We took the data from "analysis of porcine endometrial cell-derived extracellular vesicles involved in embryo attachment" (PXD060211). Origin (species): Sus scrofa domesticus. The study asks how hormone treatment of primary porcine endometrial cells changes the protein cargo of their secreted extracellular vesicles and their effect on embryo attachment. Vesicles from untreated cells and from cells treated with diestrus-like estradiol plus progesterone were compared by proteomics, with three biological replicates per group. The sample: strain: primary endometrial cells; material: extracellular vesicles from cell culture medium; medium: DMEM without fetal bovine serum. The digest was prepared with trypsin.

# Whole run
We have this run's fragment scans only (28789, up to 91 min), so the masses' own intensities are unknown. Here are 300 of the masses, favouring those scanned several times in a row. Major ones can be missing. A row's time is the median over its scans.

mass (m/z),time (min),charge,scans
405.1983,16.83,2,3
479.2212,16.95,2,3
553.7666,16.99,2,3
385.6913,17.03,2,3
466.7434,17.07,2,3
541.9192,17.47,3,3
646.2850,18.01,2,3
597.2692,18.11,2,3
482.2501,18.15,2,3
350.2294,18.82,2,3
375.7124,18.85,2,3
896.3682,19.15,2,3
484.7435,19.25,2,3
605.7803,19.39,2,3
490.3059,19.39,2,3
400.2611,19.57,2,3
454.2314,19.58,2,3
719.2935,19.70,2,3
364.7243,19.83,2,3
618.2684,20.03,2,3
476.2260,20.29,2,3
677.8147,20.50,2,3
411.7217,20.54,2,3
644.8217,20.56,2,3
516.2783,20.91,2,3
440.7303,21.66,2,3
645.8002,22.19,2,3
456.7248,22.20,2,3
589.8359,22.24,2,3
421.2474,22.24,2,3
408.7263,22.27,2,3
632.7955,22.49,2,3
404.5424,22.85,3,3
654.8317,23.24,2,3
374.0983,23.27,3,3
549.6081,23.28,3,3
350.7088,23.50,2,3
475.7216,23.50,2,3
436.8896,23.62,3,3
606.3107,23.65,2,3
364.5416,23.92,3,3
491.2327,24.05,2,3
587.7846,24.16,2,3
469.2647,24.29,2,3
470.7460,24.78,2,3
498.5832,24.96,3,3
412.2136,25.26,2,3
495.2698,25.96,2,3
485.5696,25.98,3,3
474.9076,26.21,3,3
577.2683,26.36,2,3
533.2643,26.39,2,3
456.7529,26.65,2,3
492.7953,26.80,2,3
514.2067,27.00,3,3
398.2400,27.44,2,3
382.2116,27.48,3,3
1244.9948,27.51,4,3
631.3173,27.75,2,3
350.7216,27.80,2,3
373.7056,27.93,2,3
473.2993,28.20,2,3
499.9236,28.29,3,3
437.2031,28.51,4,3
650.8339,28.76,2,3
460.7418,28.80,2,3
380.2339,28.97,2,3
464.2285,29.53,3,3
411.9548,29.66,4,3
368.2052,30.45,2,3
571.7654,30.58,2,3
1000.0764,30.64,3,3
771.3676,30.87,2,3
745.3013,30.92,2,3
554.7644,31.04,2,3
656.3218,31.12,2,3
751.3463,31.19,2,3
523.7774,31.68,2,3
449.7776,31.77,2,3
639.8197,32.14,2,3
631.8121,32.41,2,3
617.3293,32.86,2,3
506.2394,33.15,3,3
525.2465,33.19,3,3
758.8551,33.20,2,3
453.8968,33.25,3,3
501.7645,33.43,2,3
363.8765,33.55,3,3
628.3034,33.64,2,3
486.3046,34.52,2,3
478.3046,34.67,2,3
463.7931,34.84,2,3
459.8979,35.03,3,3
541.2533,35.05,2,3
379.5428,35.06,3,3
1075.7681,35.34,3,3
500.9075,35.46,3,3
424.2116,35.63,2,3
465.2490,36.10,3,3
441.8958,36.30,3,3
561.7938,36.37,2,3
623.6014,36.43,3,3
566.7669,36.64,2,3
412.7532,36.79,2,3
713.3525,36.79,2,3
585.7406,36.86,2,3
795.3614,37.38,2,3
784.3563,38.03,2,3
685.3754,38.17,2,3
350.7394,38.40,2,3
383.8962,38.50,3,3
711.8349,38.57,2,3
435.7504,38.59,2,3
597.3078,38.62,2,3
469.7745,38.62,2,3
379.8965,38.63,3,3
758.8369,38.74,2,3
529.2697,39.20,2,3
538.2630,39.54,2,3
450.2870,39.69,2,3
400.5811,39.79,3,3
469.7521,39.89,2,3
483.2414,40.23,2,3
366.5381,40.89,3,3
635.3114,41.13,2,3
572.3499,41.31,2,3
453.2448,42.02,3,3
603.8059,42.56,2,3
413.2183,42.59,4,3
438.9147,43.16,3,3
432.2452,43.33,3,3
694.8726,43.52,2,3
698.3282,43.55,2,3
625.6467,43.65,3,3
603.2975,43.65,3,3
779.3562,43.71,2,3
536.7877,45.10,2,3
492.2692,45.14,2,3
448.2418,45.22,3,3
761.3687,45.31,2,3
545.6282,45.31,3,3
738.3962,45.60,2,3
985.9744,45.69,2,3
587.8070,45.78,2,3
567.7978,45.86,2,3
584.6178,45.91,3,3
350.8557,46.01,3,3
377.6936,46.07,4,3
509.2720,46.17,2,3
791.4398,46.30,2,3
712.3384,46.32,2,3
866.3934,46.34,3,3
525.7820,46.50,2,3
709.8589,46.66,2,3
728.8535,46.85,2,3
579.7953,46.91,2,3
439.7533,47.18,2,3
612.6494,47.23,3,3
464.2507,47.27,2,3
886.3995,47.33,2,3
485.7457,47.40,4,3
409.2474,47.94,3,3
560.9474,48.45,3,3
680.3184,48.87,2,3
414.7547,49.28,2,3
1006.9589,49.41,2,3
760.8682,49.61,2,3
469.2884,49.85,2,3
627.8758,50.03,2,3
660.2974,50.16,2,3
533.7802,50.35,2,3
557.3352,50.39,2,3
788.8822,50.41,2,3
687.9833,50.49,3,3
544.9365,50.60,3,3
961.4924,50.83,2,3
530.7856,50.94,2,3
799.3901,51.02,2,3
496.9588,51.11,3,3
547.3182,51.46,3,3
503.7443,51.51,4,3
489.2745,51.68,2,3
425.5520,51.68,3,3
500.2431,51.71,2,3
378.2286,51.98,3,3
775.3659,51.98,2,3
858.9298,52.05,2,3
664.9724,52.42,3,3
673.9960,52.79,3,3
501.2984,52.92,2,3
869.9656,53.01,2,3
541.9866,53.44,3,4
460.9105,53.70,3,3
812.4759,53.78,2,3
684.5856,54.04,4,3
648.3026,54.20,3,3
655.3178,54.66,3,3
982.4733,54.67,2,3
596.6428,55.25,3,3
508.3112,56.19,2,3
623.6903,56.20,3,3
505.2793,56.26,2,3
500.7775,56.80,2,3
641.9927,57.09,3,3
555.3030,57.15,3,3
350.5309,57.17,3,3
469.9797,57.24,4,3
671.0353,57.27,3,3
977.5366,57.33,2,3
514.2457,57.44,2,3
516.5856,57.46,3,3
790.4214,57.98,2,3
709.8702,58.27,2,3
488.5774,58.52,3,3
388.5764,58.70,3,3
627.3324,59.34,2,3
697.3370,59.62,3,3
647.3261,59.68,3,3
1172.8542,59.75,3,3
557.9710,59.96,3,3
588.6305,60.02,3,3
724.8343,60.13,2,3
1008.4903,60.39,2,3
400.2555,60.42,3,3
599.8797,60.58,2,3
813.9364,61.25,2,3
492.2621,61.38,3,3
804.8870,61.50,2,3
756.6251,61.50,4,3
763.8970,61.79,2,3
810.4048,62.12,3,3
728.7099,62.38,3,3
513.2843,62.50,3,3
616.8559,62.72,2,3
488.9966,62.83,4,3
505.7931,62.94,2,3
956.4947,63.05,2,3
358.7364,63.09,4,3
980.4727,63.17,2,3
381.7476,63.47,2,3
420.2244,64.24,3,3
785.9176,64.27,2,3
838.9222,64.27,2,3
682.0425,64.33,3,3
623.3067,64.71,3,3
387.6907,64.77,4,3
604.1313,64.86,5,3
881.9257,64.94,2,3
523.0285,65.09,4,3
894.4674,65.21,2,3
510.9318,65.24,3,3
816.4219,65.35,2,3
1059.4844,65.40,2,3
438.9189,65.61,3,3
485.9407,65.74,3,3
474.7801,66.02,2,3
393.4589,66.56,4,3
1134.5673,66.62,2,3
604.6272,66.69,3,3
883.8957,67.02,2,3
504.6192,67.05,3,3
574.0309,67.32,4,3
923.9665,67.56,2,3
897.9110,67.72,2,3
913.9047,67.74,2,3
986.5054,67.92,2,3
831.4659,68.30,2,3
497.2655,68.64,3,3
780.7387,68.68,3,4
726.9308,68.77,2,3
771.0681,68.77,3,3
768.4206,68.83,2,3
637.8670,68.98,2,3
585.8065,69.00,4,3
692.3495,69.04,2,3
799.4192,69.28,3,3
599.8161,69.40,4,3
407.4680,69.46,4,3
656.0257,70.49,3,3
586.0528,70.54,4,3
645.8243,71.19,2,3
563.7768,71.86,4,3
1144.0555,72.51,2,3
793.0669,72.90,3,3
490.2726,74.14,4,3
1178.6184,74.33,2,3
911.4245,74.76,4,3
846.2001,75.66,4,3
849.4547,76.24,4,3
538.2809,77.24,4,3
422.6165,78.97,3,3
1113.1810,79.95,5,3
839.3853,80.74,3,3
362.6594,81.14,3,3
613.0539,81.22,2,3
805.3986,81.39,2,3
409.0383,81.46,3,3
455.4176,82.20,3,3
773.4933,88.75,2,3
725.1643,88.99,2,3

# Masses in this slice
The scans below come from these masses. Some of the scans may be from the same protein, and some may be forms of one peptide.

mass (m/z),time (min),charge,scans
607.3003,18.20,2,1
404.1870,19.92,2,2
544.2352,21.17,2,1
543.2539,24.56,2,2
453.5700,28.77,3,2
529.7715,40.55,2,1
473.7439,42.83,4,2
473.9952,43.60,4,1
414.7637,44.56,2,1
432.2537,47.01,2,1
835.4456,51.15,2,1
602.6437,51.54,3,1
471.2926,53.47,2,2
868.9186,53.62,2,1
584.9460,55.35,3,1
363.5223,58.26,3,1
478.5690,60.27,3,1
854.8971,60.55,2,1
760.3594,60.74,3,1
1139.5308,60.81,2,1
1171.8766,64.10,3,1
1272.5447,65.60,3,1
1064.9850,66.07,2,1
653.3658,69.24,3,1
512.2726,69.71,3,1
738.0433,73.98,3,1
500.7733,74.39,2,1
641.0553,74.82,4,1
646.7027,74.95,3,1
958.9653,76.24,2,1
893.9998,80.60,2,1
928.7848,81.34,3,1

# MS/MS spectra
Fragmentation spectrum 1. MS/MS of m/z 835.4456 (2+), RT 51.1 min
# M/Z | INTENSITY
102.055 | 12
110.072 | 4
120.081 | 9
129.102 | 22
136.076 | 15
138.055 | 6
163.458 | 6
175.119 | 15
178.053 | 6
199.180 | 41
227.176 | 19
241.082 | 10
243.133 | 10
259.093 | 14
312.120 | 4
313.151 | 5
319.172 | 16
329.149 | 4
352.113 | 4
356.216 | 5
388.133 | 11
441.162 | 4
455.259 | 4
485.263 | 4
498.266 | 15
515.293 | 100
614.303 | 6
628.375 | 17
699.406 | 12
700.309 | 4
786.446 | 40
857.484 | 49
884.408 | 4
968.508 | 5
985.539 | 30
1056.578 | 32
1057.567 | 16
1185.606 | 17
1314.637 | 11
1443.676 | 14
Explained peaks: 102.06 imm E, 175.12 y1, 199.18 a2, 227.18 b2, 241.08 EE-H2O internal, 243.13 IE internal, 259.09 EE internal, 319.17 y3, 356.22 b3, 388.13 EEE internal, 485.26 b4, 498.27 y5-NH3, 515.29 y5, 614.30 b5, 628.38 y6, 699.41 y7, 786.45 y8, 857.48 y9, 968.51 y10-NH3, 985.54 y10, 1056.58 y11, 1185.61 y12
Proposed peptide: LIEEEAQASAIPVGSR
How sure: firm
Competing matches: nothing close
Protein: Tubulin-folding cofactor B (TBCB, Q8HXL4)

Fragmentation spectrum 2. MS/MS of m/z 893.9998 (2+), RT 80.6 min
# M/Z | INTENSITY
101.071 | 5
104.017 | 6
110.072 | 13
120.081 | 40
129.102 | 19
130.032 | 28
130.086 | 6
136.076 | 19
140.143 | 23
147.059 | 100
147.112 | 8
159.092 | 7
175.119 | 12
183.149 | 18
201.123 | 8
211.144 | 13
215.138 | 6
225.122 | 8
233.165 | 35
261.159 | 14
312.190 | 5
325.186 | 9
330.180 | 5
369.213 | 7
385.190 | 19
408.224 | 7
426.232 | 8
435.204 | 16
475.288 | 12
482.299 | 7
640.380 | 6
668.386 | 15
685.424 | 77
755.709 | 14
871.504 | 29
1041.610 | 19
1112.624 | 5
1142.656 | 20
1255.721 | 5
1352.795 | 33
Explained peaks: 120.08 imm F, 129.10 y1-H2O, 130.09 y1-NH3, 147.11 y1, 159.09 imm W, 183.15 PL-CO internal, 211.14 PL internal, 215.14 LT internal, 233.17 a2, 261.16 b2, 312.19 PLT internal, 325.19 PIN internal, 369.21 PLTG internal, 385.19 IC[+71.0371]P internal, 426.23 PINT internal, 435.20 b3, 475.29 y4, 482.30 PLTGL internal, 685.42 y6, 871.50 y7, 1041.61 y9, 1142.66 y10, 1352.80 y12
Proposed peptide: FIC[+71.0371]PLTGLWPINTLK
How sure: good
Competing matches: nothing close
Protein: Beta-2-glycoprotein 1 (APOH, A0A8D1VIU0)

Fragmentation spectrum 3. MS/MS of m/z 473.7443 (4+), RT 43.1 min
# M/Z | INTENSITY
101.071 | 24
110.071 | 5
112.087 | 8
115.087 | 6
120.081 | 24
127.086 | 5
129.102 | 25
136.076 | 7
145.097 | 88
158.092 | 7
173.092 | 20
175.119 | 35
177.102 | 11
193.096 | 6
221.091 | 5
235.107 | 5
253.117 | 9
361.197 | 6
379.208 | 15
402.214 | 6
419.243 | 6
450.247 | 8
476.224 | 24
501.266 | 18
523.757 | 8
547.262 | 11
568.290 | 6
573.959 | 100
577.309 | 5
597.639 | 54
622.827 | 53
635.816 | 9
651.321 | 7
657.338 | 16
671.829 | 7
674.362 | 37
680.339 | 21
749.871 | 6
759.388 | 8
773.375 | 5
Explained peaks: 112.09 imm R-NH3, 120.08 imm F, 145.10 a2, 158.09 y1-NH3, 173.09 b2, 175.12 y1, 361.20 GFR internal, 402.21 y3-NH3, 419.24 y3, 476.22 GFRN[Deamidated] internal, 501.27 y9^2+, 573.96 y16^3+, 577.31 y5, 597.64 y17^3+, 622.83 y12^2+, 657.34 y6-NH3, 671.83 y13-NH3^2+, 674.36 y6, 680.34 y13^2+, 749.87 y14-NH3^2+
Proposed peptide: TAGFRN[Deamidated]GSVGNRPSAPFR
How sure: firm
Competing matches: nothing close
Protein: G protein-coupled receptor class C group 5 member B (GPRC5B, A0A8D1MV48)

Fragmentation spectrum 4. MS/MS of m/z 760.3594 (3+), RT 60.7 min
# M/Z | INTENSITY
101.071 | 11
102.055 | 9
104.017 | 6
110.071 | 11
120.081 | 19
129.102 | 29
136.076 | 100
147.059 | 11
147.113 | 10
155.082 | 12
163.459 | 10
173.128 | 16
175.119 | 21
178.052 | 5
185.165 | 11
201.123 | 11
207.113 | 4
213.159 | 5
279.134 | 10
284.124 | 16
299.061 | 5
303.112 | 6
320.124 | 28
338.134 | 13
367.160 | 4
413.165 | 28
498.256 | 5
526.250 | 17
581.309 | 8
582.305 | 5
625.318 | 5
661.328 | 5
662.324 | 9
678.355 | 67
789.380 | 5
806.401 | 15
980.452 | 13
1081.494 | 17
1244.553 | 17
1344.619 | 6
Explained peaks: 101.07 imm Q, 102.06 imm E, 136.08 imm Y, 155.08 PG internal, 175.12 y1, 185.17 IV-CO internal, 213.16 IV internal, 284.12 PGE internal, 303.11 C[+71.0371]Q internal, 320.12 b3-H2O, 338.13 b3, 413.17 PGEE internal, 526.25 PGEEI internal, 581.31 y5, 625.32 PGEEIV internal, 661.33 y6-NH3, 678.36 y6, 789.38 y7-NH3, 806.40 y7, 980.45 y8, 1081.49 y9, 1244.55 y10
Proposed peptide: SSYAPGEEIVYTC[+71.0371]QPGYVSR selected as M+2
How sure: good
Competing matches: nothing close
Protein: Beta-2-glycoprotein 1 (APOH, A0A8D1VIU0)

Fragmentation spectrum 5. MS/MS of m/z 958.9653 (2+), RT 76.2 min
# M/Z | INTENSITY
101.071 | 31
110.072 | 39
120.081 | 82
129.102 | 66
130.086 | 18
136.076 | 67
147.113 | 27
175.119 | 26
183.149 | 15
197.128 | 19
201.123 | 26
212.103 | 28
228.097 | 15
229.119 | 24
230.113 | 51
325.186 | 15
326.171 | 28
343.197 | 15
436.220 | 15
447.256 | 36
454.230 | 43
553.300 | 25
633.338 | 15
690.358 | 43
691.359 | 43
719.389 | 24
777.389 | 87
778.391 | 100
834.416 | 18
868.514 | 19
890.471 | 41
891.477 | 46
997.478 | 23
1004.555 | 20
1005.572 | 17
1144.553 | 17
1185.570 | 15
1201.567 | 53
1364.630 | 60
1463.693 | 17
Explained peaks: 101.07 imm Q, 120.08 imm F, 129.10 y1-H2O, 130.09 y1-NH3, 136.08 imm Y, 147.11 y1, 197.13 a2, 325.19 ITQ-H2O internal, 326.17 b3, 343.20 ITQ internal, 436.22 b4-H2O, 454.23 b4, 553.30 b5, 719.39 y5, 834.42 y6, 997.48 y7, 1144.55 y8, 1201.57 y9, 1364.63 y10, 1463.69 y11
Proposed peptide: [-17.0265]-QITQVYGFYDEC[+71.0371]LRK
How sure: good
Competing matches: nothing close
Protein: Serine/threonine-protein phosphatase 2A catalytic subunit beta isoform (PPP2CB, P11493) (or a close relative)

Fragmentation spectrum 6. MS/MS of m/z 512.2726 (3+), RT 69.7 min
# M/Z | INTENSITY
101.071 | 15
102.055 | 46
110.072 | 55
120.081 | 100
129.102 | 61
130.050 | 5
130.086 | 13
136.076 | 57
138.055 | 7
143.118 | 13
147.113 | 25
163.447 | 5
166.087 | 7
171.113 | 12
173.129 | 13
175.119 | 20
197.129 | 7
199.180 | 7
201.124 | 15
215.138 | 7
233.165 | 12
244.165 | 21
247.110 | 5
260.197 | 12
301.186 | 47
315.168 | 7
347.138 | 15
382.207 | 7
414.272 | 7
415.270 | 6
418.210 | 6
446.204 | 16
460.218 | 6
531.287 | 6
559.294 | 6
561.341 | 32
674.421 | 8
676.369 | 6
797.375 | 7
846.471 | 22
Explained peaks: 102.06 imm E, 120.08 imm F, 129.10 y1-H2O, 130.09 y1-NH3, 143.12 IG-CO internal, 147.11 y1, 171.11 IG internal, 244.17 y2, 247.11 b2, 301.19 y3, 347.14 M[Oxidation]AGA internal, 382.21 b5-CH4SO, 414.27 y4, 418.21 a5, 446.20 b5, 559.29 b6, 561.34 y5, 674.42 y6, 846.47 y8
Proposed peptide: VM[Oxidation]AGALEGDIFIGPK selected as M+1
How sure: firm
Competing matches: nothing close
Protein: Alpha-centractin (ACTR1A, F2Z5G5)

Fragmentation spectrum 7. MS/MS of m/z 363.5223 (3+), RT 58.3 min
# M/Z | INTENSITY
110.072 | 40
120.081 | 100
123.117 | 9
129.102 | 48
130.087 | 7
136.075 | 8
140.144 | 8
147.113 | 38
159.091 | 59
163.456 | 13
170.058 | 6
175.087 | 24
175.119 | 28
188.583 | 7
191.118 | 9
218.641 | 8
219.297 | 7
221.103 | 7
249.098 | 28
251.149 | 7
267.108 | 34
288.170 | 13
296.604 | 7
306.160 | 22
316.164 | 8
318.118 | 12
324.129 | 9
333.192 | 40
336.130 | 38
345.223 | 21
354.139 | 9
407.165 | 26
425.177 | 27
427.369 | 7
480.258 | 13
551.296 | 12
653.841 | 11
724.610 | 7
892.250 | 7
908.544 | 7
Explained peaks: 110.07 imm H, 120.08 imm F, 129.10 y1-H2O, 130.09 y1-NH3, 147.11 y1, 159.09 imm W, 249.10 b2-H2O, 267.11 b2, 316.16 y2-NH3, 333.19 y2, 336.13 b3-H2O, 354.14 b3, 407.17 b4-H2O, 425.18 b4, 480.26 y3, 551.30 y4
Proposed peptide: EHSALAFWK
How sure: firm
Competing matches: nothing close
Protein: Beta-2-glycoprotein 1 (APOH, A0A8D1VIU0)

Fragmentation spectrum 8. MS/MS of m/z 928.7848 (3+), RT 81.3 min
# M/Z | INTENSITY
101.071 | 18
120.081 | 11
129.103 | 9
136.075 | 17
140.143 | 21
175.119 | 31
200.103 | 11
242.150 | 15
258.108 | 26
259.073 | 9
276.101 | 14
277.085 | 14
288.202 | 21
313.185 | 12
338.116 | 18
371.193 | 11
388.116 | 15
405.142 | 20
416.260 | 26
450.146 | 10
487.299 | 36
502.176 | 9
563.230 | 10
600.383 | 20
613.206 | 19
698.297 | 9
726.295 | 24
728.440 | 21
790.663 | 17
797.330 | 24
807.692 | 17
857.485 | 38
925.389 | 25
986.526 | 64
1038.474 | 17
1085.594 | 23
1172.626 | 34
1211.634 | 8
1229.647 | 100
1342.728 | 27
Explained peaks: 101.07 imm Q, 136.08 imm Y, 175.12 y1, 200.10 AQ internal, 242.15 QL internal, 258.11 QE internal, 259.07 EM[+15.9949]-H2O internal, 276.10 M[+15.9949]Q internal, 277.09 EM[+15.9949] internal, 288.20 y2, 313.19 QLA internal, 338.12 b2, 371.19 IQE internal, 405.14 QEM[+15.9949] internal, 416.26 y3, 450.15 C[+71.0371]M[+15.9949]Q internal, 487.30 y4, 563.23 C[+71.0371]M[+15.9949]QL internal, 600.38 y5, 613.21 b4, 698.30 a5, 726.30 b5, 728.44 y6, 797.33 b6, 857.49 y7, 925.39 b7, 986.53 y8, 1038.47 b8, 1085.59 y9, 1172.63 y10, 1211.63 y11-H2O, 1229.65 y11, 1342.73 y12
Proposed peptide: YC[+71.0371]M[+15.9949]QLAQIQEM[+15.9949]IGSVEEQLAQLR
How sure: good
Competing matches: nothing close
Protein: Keratin, type I cytoskeletal 14 (KRT14, P02533, Homo sapiens) (or a close relative), a common contaminant

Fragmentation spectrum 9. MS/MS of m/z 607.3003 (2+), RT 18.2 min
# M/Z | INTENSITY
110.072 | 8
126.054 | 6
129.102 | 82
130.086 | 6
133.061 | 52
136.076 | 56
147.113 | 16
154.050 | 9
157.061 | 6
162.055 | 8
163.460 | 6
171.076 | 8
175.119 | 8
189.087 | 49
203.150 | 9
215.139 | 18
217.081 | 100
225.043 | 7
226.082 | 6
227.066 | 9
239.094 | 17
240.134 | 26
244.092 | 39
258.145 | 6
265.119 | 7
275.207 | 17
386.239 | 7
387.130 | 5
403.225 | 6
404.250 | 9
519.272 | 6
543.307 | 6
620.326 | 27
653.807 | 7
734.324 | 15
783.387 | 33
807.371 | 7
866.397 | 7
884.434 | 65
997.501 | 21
Explained peaks: 129.10 y1-H2O, 130.09 y1-NH3, 136.08 imm Y, 147.11 y1, 189.09 a2, 215.14 IT internal, 217.08 b2, 240.13 EK-H2O internal, 258.15 EK internal, 265.12 TY internal, 275.21 y2, 386.24 y3-H2O, 404.25 y3, 519.27 y4, 620.33 y5, 783.39 y6, 884.43 y7
Proposed peptide: SEITYTDEKK
How sure: firm
Competing matches: nothing close
Protein: Orosomucoid 1 (ORM1, A0A8D1M5U1)

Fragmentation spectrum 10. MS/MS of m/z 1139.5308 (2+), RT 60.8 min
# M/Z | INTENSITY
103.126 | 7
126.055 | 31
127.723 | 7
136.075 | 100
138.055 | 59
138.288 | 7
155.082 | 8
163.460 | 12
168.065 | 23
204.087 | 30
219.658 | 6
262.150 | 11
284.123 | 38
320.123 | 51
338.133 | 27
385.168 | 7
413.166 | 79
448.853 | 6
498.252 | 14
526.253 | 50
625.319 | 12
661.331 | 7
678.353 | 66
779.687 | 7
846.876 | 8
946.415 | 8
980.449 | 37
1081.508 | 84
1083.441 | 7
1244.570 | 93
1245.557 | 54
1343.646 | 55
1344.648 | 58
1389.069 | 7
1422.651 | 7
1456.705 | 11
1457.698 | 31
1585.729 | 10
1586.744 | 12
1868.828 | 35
Explained peaks: 136.08 imm Y, 155.08 PG internal, 262.15 y2, 284.12 PGE internal, 320.12 b3-H2O, 338.13 b3, 413.17 PGEE internal, 625.32 PGEEIV internal, 661.33 y6-NH3, 678.35 y6, 980.45 y8, 1081.51 y9, 1244.57 y10, 1343.65 y11, 1344.65 y11 13C, 1456.71 y12, 1457.70 y12 13C
Proposed peptide: SSYAPGEEIVYTC[+71.0371]QPGYVSR selected as M+1
How sure: good
Competing matches: nothing close
Protein: Beta-2-glycoprotein 1 (APOH, A0A8D1VIU0)

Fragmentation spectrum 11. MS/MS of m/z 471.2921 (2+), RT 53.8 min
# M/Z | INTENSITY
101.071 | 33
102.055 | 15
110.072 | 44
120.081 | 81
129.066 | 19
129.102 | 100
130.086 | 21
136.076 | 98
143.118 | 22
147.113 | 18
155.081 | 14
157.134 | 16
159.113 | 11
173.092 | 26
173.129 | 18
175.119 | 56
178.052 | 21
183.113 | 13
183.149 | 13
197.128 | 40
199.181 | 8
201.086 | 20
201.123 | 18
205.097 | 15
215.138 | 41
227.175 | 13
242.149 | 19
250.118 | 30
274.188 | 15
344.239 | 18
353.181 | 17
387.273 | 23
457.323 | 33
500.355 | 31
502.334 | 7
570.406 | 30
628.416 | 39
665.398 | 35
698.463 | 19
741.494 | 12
Explained peaks: 101.07 imm Q, 102.06 a1, 173.09 a2, 175.12 y1, 201.09 b2, 274.19 y2, 387.27 y3, 500.36 y4, 628.42 y5, 741.49 y6
Proposed peptide: EAIQLIVR
How sure: good
Competing matches: nothing close
Protein: Phosphoglucomutase-1 (A0A480K2R3)

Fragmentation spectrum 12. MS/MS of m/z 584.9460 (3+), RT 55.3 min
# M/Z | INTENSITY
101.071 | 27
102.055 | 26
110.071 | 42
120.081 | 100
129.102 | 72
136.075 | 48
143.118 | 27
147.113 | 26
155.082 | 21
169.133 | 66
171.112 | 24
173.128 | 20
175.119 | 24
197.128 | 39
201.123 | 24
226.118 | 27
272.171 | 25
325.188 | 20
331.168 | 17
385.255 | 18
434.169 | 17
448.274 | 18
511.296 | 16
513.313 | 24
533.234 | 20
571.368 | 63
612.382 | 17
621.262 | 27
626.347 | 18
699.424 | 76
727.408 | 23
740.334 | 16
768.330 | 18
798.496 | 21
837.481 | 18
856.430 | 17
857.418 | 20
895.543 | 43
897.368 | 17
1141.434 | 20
Explained peaks: 101.07 imm Q, 102.06 imm E, 120.08 imm F, 175.12 y1, 272.17 y2, 385.26 y3, 513.31 y4, 612.38 y5, 621.26 b5, 727.41 y6, 740.33 a6, 768.33 b6, 897.37 b7, 1141.43 b9
Proposed peptide: M[Dioxidation]RETAFEEDVQLPR
How sure: fair
Competing matches: nothing close
Protein: G protein-coupled receptor class C group 5 member B (GPRC5B, A0A8D1MV48), if the peptide is right

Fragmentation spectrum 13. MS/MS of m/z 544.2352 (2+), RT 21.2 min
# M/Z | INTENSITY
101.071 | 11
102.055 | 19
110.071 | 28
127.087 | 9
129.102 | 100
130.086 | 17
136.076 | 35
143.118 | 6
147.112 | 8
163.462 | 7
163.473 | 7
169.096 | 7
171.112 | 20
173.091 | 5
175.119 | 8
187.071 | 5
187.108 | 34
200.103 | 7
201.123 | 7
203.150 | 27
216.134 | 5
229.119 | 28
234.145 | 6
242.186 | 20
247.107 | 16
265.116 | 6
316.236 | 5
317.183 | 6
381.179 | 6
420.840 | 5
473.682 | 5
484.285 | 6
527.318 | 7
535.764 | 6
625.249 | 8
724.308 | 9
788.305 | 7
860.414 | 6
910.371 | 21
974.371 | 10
Explained peaks: 102.06 imm E, 129.10 y1-H2O, 130.09 y1-NH3, 136.08 imm Y, 143.12 a2, 147.11 y1, 171.11 b2, 216.13 y2-H2O, 234.15 y2, 317.18 y3-CH4SO, 381.18 y3, 625.25 y5, 724.31 y6-CH4SO, 788.31 y6, 910.37 y8-CH4SO, 974.37 y8
Proposed peptide: LGEYEDM[Oxidation]SK
How sure: firm
Competing matches: nothing close
Protein: Tubulin-folding cofactor B (TBCB, Q8HXL4)

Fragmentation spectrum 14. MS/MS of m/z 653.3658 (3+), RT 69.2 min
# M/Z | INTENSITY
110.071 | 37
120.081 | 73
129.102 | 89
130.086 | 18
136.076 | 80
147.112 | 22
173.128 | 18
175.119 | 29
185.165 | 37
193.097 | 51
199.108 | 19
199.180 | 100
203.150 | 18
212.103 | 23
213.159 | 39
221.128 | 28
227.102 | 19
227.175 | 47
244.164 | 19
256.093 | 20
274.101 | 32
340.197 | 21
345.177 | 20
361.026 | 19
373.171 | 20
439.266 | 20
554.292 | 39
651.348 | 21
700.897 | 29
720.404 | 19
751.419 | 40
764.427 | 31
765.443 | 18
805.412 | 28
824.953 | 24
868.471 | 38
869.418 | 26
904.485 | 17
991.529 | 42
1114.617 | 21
Explained peaks: 129.10 y1-H2O, 130.09 y1-NH3, 147.11 y1, 199.18 a2, 227.18 b2, 439.27 b8^2+, 869.42 y7
Proposed peptide: ILPNKVDPLVSLMM[Dioxidation]VEK
How sure: speculative
Competing matches: ILPNKVDPLVSLM[Dioxidation]MVEK - speculative
Protein: 26S proteasome regulatory subunit 8 (PSMC5, P62197), if the peptide is right

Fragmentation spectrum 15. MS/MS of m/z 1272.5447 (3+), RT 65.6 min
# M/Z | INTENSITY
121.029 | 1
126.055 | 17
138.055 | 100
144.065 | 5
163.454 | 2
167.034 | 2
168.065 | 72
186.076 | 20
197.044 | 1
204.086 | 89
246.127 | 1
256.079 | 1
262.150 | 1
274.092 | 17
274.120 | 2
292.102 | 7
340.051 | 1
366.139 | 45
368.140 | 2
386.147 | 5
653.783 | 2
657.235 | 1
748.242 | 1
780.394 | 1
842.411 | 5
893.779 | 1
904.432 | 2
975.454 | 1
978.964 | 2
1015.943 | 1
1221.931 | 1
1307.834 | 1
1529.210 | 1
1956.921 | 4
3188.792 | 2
Explained peaks: -
Proposed peptide: unknown

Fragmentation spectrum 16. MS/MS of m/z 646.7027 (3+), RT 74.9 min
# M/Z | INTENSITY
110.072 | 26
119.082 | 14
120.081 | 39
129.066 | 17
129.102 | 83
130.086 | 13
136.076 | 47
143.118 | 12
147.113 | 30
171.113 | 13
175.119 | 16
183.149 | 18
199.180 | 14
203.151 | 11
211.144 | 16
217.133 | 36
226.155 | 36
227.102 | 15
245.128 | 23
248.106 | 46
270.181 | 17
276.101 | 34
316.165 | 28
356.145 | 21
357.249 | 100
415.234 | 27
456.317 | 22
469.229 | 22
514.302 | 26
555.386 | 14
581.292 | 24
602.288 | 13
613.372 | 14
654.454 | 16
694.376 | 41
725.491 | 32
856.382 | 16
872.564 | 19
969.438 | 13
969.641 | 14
Explained peaks: 120.08 imm F, 129.10 y1-H2O, 130.09 y1-NH3, 147.11 y1, 248.11 a2, 270.18 AVV internal, 276.10 b2, 316.17 PFA internal, 356.15 PEE internal, 357.25 y3, 415.23 PFAV internal, 456.32 y4, 469.23 PEEL internal, 514.30 PFAVV internal, 555.39 y5, 581.29 PKPEE internal, 613.37 PFAVVV internal, 654.45 y6, 694.38 PKPEEL internal, 725.49 y7, 856.38 b7, 872.56 y8
Proposed peptide: TC[+71.0371]PKPEELPFAVVVPLK
How sure: good
Competing matches: nothing close
Protein: Beta-2-glycoprotein 1 (APOH, A0A8D1VIU0)

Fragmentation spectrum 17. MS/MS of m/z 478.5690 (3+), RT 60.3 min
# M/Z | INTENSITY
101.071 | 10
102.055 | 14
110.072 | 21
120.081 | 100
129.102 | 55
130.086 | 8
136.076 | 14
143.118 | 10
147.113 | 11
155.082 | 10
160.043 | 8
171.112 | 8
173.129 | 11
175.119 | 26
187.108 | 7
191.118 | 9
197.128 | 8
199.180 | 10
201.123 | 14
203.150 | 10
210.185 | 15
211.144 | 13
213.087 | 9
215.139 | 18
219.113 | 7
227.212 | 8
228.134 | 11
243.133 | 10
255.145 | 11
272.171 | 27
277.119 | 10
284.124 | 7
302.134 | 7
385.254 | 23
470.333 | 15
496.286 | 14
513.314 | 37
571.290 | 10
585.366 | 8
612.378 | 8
Explained peaks: 101.07 imm Q, 102.06 a1, 120.08 imm F, 175.12 y1, 191.12 AF-CO internal, 211.14 LP internal, 213.09 b2-H2O, 219.11 AF internal, 228.13 VQ internal, 255.15 y2-NH3, 272.17 y2, 277.12 FE internal, 284.12 b3-H2O, 302.13 b3, 385.25 y3, 496.29 y4-NH3, 513.31 y4, 612.38 y5
Proposed peptide: ETAFEEDVQLPR
How sure: firm
Competing matches: nothing close
Protein: G protein-coupled receptor class C group 5 member B (GPRC5B, A0A8D1MV48)

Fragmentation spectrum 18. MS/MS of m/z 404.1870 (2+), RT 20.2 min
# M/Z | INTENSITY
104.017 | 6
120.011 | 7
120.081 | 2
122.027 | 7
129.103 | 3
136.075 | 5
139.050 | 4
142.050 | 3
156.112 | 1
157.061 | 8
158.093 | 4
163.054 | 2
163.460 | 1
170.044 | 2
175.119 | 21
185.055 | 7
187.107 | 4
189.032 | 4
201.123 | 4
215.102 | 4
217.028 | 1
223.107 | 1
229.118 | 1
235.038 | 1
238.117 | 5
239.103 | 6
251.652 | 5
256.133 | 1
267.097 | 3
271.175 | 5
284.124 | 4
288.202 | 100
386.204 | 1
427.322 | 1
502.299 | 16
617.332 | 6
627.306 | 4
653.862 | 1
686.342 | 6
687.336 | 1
Explained peaks: -
Proposed peptide: no peptide assigned

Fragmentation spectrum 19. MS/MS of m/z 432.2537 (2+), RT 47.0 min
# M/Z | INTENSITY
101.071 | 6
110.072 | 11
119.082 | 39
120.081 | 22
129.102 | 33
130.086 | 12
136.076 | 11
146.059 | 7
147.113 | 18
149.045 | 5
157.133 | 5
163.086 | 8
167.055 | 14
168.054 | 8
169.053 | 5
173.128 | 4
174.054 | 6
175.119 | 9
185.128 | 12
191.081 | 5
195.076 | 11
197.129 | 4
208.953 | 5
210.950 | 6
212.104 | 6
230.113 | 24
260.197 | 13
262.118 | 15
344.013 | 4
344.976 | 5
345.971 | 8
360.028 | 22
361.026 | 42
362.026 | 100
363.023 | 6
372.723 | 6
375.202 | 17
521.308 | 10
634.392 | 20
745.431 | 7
Explained peaks: 101.07 imm Q, 120.08 imm F, 129.10 y1-H2O, 130.09 y1-NH3, 147.11 y1, 212.10 b2-H2O, 230.11 b2, 260.20 y2, 375.20 IFN internal, 521.31 y4, 634.39 y5, 745.43 y6-NH3
Proposed peptide: TQIFNLK
How sure: firm
Competing matches: nothing close
Protein: Glutamate ionotropic receptor AMPA type subunit 4 (A0A8D0Q0I8)

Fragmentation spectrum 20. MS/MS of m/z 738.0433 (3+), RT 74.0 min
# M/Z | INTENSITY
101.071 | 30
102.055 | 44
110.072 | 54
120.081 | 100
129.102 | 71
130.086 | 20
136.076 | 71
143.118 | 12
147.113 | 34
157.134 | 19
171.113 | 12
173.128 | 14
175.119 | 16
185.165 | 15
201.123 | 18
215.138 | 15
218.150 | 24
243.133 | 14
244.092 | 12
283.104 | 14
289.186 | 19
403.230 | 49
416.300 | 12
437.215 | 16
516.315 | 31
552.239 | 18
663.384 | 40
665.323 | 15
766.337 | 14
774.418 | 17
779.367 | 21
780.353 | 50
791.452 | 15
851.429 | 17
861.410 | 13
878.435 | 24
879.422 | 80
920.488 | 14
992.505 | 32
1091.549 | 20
Explained peaks: -
Proposed peptide: unassigned

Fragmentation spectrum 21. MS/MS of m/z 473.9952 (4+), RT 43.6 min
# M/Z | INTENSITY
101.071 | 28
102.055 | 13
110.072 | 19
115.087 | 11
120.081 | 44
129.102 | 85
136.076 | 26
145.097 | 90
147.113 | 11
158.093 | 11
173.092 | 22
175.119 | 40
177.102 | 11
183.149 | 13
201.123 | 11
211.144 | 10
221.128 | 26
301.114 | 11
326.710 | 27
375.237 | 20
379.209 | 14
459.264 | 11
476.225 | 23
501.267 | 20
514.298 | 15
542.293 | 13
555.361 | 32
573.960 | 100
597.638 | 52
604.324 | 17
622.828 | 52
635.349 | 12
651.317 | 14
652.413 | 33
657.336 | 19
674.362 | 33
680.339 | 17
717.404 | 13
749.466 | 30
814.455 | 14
Explained peaks: 120.08 imm F, 145.10 a2, 158.09 y1-NH3, 173.09 b2, 175.12 y1, 476.23 GFRN[Deamidated] internal, 501.27 y9^2+, 542.29 y10-NH3^2+, 573.96 y16^3+, 597.64 y17^3+, 622.83 y12^2+, 657.34 y6-NH3, 674.36 y6, 680.34 y13^2+
Proposed peptide: TAGFRN[Deamidated]GSVGNRPSAPFR selected as M+1
How sure: fair
Competing matches: nothing close
Protein: G protein-coupled receptor class C group 5 member B (GPRC5B, A0A8D1MV48), if the peptide is right

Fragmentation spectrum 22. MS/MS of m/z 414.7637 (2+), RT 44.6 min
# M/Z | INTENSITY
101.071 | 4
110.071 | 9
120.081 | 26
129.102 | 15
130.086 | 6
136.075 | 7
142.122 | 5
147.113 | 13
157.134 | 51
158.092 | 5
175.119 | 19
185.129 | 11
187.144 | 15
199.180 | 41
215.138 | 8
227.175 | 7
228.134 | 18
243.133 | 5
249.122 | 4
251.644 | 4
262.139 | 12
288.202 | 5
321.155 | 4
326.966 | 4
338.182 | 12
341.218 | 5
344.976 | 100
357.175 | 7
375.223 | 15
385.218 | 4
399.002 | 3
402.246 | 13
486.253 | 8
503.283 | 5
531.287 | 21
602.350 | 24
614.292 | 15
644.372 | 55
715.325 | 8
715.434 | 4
Explained peaks: 101.07 imm Q, 129.10 y1-H2O, 130.09 y1-NH3, 147.11 y1, 199.18 a2, 227.18 b2, 262.14 y2, 341.22 IVQ internal, 357.18 QLD internal, 375.22 y3, 486.25 y4-NH3, 503.28 y4, 602.35 y5, 715.43 y6
Proposed peptide: LIVQLDK
How sure: good
Competing matches: nothing close
Protein: Sodium-dependent phosphate transport protein 2B (SLC34A2, F1S5A6)

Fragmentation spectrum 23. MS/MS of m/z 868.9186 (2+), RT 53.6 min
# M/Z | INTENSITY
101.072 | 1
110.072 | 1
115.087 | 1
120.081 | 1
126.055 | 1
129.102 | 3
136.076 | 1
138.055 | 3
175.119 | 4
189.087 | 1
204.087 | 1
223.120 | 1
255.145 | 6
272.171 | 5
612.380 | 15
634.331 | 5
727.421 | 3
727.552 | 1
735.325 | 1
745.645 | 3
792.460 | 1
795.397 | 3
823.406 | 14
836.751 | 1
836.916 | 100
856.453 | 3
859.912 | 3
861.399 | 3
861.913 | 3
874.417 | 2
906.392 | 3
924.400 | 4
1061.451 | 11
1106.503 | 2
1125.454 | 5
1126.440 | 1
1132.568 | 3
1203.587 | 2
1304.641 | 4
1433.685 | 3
Compared with scan 17, this peptide measures about 303.14 Da heavier. The peaks in common include scan 17's y1, y2 and y5.
Explained peaks: 101.07 imm Q, 120.08 imm F, 175.12 y1, 255.15 y2-NH3, 272.17 y2, 612.38 y5, 727.42 y6, 735.33 b6-NH3, 795.40 y13^2+, 836.92 parent-CH4SO^2+, 856.45 y7, 859.91 parent-H2O^2+, 1061.45 b9-CH4SO, 1125.45 b9, 1132.57 y9, 1203.59 y10, 1304.64 y11, 1433.69 y12
Proposed peptide: M[Oxidation]RETAFEEDVQLPR
How sure: firm
Competing matches: nothing close
Protein: G protein-coupled receptor class C group 5 member B (GPRC5B, A0A8D1MV48)

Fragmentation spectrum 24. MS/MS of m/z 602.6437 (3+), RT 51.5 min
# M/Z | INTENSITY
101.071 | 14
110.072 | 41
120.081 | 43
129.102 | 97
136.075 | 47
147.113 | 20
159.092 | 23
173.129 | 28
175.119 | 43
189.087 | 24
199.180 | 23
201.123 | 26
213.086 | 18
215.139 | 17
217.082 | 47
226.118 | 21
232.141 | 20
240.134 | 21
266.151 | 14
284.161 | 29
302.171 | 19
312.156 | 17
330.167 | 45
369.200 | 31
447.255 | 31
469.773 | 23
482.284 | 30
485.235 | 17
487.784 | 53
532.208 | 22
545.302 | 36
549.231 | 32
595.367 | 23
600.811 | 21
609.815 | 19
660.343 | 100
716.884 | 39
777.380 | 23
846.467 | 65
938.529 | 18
Explained peaks: -
Proposed peptide: unknown

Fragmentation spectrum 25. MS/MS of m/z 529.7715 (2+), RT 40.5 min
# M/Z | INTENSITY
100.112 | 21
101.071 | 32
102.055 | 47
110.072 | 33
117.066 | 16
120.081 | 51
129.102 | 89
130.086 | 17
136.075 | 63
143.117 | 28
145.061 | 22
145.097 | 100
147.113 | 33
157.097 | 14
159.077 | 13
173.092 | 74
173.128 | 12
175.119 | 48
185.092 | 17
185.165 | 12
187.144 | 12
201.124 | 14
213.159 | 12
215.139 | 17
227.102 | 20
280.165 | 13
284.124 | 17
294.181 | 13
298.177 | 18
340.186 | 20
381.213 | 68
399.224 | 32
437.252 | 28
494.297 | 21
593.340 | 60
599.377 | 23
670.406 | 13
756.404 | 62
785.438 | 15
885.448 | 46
Explained peaks: 102.06 imm E, 117.07 a2, 129.10 y1-H2O, 130.09 y1-NH3, 145.06 b2, 147.11 y1, 599.38 y5, 670.41 y6, 785.44 y7
Proposed peptide: SGEDAPELLK
How sure: good
Competing matches: nothing close
Protein: Sodium-dependent phosphate transport protein 2B (SLC34A2, F1S5A6)
Probably co-isolated: TAEYGVYVR, charge 2, m/z 529.27; its peaks: 173.09 b2, 175.12 y1, 437.25 y3, 593.34 y5, 756.40 y6, 885.45 y7

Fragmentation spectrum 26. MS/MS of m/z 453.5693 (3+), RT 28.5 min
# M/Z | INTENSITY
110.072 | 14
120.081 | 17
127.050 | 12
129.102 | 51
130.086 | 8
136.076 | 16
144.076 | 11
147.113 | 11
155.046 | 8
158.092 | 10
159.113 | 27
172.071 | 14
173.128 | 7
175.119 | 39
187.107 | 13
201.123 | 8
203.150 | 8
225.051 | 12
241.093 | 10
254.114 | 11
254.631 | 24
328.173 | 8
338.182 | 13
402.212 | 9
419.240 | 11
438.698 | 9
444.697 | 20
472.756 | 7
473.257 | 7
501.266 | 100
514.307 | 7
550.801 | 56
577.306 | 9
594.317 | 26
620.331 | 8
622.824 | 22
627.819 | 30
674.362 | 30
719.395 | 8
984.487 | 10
Relative to scan 3, the neutral mass is about 533.26 Da lighter. Shared peaks include scan 3's y1, y3, y5, y6, y9^2+ and y12^2+.
Explained peaks: 120.08 imm F, 144.08 a2, 155.05 b2-NH3, 158.09 y1-NH3, 159.11 SV-CO internal, 172.07 b2, 175.12 y1, 187.11 SV internal, 241.09 b3-H2O, 328.17 GNR internal, 402.21 y3-NH3, 419.24 y3, 472.76 y8^2+, 473.26 y8^2+ 13C, 501.27 y9^2+, 550.80 y10^2+, 577.31 y5, 594.32 y11^2+, 622.82 y12^2+, 674.36 y6
Proposed peptide: NGSVGNRPSAPFR
How sure: firm
Competing matches: nothing close
Protein: G protein-coupled receptor class C group 5 member B (GPRC5B, A0A8D1MV48)

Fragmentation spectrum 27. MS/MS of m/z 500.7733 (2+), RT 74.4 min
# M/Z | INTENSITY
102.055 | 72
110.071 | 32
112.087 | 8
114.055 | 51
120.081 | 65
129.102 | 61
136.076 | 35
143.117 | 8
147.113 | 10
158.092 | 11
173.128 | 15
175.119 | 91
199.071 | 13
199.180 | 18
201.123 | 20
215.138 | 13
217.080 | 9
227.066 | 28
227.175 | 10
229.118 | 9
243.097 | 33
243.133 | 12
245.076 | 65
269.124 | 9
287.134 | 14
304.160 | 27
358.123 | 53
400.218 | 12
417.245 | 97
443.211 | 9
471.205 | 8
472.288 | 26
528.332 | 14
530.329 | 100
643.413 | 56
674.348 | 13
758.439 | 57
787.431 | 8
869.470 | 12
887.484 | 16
Explained peaks: 102.06 imm E, 112.09 imm R-NH3, 114.06 b1, 158.09 y1-NH3, 175.12 y1, 199.18 LI-CO internal, 201.12 DL-CO internal, 215.14 LE-CO internal, 217.08 ED-CO internal, 227.07 ED-H2O internal, 227.18 LI internal, 229.12 DL internal, 243.10 b2, 243.13 LE internal, 245.08 ED internal, 287.13 y2-NH3, 304.16 y2, 358.12 b3, 400.22 y3-NH3, 417.25 y3, 443.21 a4, 471.21 b4, 530.33 y4, 643.41 y5, 758.44 y6, 869.47 y7-H2O, 887.48 y7
Proposed peptide: [Acetyl]-AEDLILER
How sure: good
Competing matches: nothing close
Protein: Protein-glutamine gamma-glutamyltransferase 2 (TGM2, A0A0B8RZZ6)

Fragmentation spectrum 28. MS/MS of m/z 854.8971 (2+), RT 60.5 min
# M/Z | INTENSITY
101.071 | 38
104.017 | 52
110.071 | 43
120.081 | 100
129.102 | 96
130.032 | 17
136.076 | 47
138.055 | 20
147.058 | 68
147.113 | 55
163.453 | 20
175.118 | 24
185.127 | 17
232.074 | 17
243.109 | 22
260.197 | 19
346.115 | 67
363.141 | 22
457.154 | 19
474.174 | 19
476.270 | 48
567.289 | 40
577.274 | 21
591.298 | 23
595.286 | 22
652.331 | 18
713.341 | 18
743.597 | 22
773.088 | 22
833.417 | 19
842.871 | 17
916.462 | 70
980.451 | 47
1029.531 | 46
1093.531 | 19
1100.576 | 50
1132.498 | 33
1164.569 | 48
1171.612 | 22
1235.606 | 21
Explained peaks: 101.07 imm Q, 129.10 y1-H2O, 147.06 a1, 147.11 y1, 232.07 b2, 260.20 y2, 346.12 b3, 457.15 b4-NH3, 474.17 b4, 476.27 y4, 591.30 y5, 833.42 y7, 916.46 y8-CH4SO, 980.45 y8, 1093.53 y9, 1100.58 y10-CH4SO, 1164.57 y10, 1171.61 y11-CH4SO, 1235.61 y11
Proposed peptide: C[+71.0371]GNQAAIM[+15.9949]ELDDTLK
How sure: good
Competing matches: nothing close
Protein: Serine/threonine-protein phosphatase 2A catalytic subunit beta isoform (PPP2CB, P11493) (or a close relative)

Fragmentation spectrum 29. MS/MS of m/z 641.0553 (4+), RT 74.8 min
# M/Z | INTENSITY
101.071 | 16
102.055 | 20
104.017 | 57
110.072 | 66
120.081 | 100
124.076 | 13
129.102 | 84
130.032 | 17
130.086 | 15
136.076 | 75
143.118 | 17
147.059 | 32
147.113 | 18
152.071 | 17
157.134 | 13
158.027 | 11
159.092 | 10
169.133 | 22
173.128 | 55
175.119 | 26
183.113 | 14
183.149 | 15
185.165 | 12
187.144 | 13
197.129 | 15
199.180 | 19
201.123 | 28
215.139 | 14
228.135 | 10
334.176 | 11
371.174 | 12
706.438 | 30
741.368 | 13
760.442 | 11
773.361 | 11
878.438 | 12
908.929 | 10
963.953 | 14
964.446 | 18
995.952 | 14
Explained peaks: 101.07 imm Q, 102.06 imm E, 110.07 imm H, 120.08 imm F, 147.06 a1, 175.12 y1, 371.17 b3, 741.37 y12-CH4SO^2+, 760.44 y6-CH4SO, 773.36 y12^2+, 908.93 y15^2+, 963.95 y16-CH4SO^2+, 964.45 y16-CH4SO^2+ 13C, 995.95 y16^2+
Proposed peptide: C[+71.0371]PVTVC[+71.0371]GDVHGQFHDLM[+15.9949]ELFR
How sure: tentative
Competing matches: nothing close
Protein: Serine/threonine-protein phosphatase 2A catalytic subunit beta isoform (PPP2CB, P11493) (or a close relative), if the peptide is right

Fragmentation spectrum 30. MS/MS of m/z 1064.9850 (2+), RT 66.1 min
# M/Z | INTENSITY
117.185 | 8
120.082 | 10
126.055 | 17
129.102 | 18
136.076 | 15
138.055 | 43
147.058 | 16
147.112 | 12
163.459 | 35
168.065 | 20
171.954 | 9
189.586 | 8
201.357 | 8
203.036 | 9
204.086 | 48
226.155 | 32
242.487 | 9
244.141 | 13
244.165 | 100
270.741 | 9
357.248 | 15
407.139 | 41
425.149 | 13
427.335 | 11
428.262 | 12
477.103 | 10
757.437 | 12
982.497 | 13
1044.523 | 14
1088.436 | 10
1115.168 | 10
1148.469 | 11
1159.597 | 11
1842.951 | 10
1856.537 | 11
Explained peaks: 129.10 y1-H2O, 136.08 imm Y, 147.06 a1, 147.11 y1, 226.16 y2-H2O, 244.17 y2, 357.25 y3, 407.14 b3-H2O, 425.15 b3, 757.44 y7, 1159.60 y10
Proposed peptide: C[+71.0371]SYTEDAQC[+71.0371]IDGTIEIPK selected as M+1
How sure: good
Competing matches: nothing close
Protein: Beta-2-glycoprotein 1 (APOH, A0A8D1VIU0)

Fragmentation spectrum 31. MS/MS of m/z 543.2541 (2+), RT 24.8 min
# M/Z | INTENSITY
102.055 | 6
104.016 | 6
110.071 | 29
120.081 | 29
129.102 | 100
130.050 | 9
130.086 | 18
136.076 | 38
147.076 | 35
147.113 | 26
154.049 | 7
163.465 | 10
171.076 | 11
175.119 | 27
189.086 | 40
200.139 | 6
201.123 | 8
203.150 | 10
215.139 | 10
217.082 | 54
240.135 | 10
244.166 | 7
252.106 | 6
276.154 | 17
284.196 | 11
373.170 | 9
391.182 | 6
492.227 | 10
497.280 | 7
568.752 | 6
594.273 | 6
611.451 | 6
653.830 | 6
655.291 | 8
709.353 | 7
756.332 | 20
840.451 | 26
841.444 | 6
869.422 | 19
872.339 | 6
Relative to scan 9, the neutral mass is about 128.09 Da lighter. Recurring here: scan 9's b2 and y1. Shifted by that mass: scan 9's y3 to 276.15 (y2 here), y4 to 391.18 (y3 here), y5 to 492.23 (y4 here), y6 to 655.29 (y5 here), y7 to 756.33 (y6 here).
Explained peaks: 102.06 imm E, 129.10 y1-H2O, 130.09 y1-NH3, 136.08 imm Y, 147.11 y1, 189.09 a2, 215.14 IT internal, 217.08 b2, 276.15 y2, 373.17 y3-H2O, 391.18 y3, 492.23 y4, 594.27 b5, 655.29 y5, 756.33 y6, 869.42 y7
Proposed peptide: SEITYTDEK
How sure: firm
Competing matches: nothing close
Protein: Orosomucoid 1 (ORM1, A0A8D1M5U1)

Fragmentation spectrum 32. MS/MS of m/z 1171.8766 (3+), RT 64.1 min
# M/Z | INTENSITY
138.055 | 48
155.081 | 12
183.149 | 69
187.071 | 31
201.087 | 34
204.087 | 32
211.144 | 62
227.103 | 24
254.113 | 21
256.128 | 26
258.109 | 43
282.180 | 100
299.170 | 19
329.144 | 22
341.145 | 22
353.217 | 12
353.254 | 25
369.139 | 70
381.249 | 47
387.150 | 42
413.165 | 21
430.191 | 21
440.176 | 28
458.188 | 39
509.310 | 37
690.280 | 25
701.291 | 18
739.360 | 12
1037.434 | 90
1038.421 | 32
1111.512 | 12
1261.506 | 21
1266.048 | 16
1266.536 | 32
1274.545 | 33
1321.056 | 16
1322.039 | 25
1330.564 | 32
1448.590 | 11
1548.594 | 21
Explained peaks: 201.09 b2, 254.11 b3-H2O, 256.13 PAS internal, 258.11 AAD internal, 282.18 API internal, 299.17 AVQ internal, 329.14 AADA internal, 353.22 APIA internal, 369.14 b4-H2O, 381.25 PIAV internal, 387.15 b4, 430.19 a5, 440.18 b5-H2O, 458.19 b5, 509.31 PIAVQ internal, 690.28 y6, 701.29 PSYHTD internal, 739.36 b8, 1037.43 y9, 1261.51 y11, 1266.05 y24-NH3^2+, 1274.55 y24^2+
Proposed peptide: EAADAPIAVQPASATETTQLTADSHPSYHTDGFN
How sure: tentative
Competing matches: nothing close
Protein: DnaJ homolog subfamily C member 5 (DNAJC5, A0A0B8RVY0), if the peptide is right

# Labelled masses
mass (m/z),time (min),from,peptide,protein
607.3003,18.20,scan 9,SEITYTDEKK,ORM1
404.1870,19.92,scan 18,unassigned,-
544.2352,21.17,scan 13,LGEYEDM[Oxidation]SK,TBCB
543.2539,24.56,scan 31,SEITYTDEK,ORM1
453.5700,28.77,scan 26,NGSVGNRPSAPFR,GPRC5B
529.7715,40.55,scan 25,SGEDAPELLK,SLC34A2
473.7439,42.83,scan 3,TAGFRN[Deamidated]GSVGNRPSAPFR,GPRC5B
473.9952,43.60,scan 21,TAGFRN[Deamidated]GSVGNRPSAPFR selected as M+1 (uncertain),"GPRC5B, if the peptide is right"
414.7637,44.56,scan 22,LIVQLDK,SLC34A2
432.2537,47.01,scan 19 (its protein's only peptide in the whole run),TQIFNLK,Glutamate ionotropic receptor AMPA type subunit 4 (A0A8D0Q0I8) (rests on one peptide)
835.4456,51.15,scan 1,LIEEEAQASAIPVGSR,TBCB
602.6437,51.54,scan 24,unassigned,-
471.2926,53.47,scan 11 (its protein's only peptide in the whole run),EAIQLIVR,Phosphoglucomutase-1 (A0A480K2R3) (rests on one peptide)
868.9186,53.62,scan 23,M[Oxidation]RETAFEEDVQLPR,GPRC5B
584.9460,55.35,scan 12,M[Dioxidation]RETAFEEDVQLPR (uncertain),"GPRC5B, if the peptide is right"
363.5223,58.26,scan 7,EHSALAFWK,APOH
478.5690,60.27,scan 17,ETAFEEDVQLPR,GPRC5B
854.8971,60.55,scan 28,C[+71.0371]GNQAAIM[+15.9949]ELDDTLK,PPP2CB (or a close relative)
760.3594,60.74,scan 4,SSYAPGEEIVYTC[+71.0371]QPGYVSR selected as M+2,APOH
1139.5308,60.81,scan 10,SSYAPGEEIVYTC[+71.0371]QPGYVSR selected as M+1,APOH
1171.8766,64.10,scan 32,EAADAPIAVQPASATETTQLTADSHPSYHTDGFN (uncertain),"DNAJC5, if the peptide is right"
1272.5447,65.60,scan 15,unassigned,-
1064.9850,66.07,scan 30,C[+71.0371]SYTEDAQC[+71.0371]IDGTIEIPK selected as M+1,APOH
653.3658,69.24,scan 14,ILPNKVDPLVSLMM[Dioxidation]VEK (only a guess),"PSMC5, if the peptide is right"
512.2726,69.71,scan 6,VM[Oxidation]AGALEGDIFIGPK selected as M+1,ACTR1A
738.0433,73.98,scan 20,unassigned,-
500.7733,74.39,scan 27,[Acetyl]-AEDLILER,TGM2
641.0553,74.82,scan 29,C[+71.0371]PVTVC[+71.0371]GDVHGQFHDLM[+15.9949]ELFR (uncertain),"PPP2CB (or a close relative), if the peptide is right"
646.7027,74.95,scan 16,TC[+71.0371]PKPEELPFAVVVPLK,APOH
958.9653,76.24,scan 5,[-17.0265]-QITQVYGFYDEC[+71.0371]LRK,PPP2CB (or a close relative)
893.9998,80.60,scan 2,FIC[+71.0371]PLTGLWPINTLK,APOH
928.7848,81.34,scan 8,YC[+71.0371]M[+15.9949]QLAQIQEM[+15.9949]IGSVEEQLAQLR,"KRT14 of Homo sapiens (or a close relative), a contaminant"

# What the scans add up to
- Scans 1 and 13: 2 peptides of Tubulin-folding cofactor B (TBCB, Q8HXL4). These scans cover residues 95-103 and 149-164 of its 244 residues.
- Scans 2, 4, 7, 10, 16 and 30: 5 peptides of Beta-2-glycoprotein 1 (APOH, A0A8D1VIU0). These scans cover residues 22-58, 64-78, 307-324 and 328-336 of its 345 residues.
- Scans 3, 17, 23 and 26: 4 peptides of G protein-coupled receptor class C group 5 member B (GPRC5B, A0A8D1MV48). These scans cover residues 307-320 and 339-356 of its 409 residues. Scans 12 and 21 may belong here too.
- Scans 5 and 28: 2 peptides of Serine/threonine-protein phosphatase 2A catalytic subunit beta isoform (PPP2CB, P11493). These scans cover residues 106-120 and 253-267 of its 293 residues. Each could also come from a close relative. Scan 29 may belong here too.
- Scans 9 and 31: 2 peptides of Orosomucoid 1 (ORM1, A0A8D1M5U1). These scans cover residues 171-180 of its 216 residues.
- Scans 22 and 25: 2 peptides of Sodium-dependent phosphate transport protein 2B (SLC34A2, F1S5A6). These scans cover residues 244-253 and 262-268 of its 671 residues.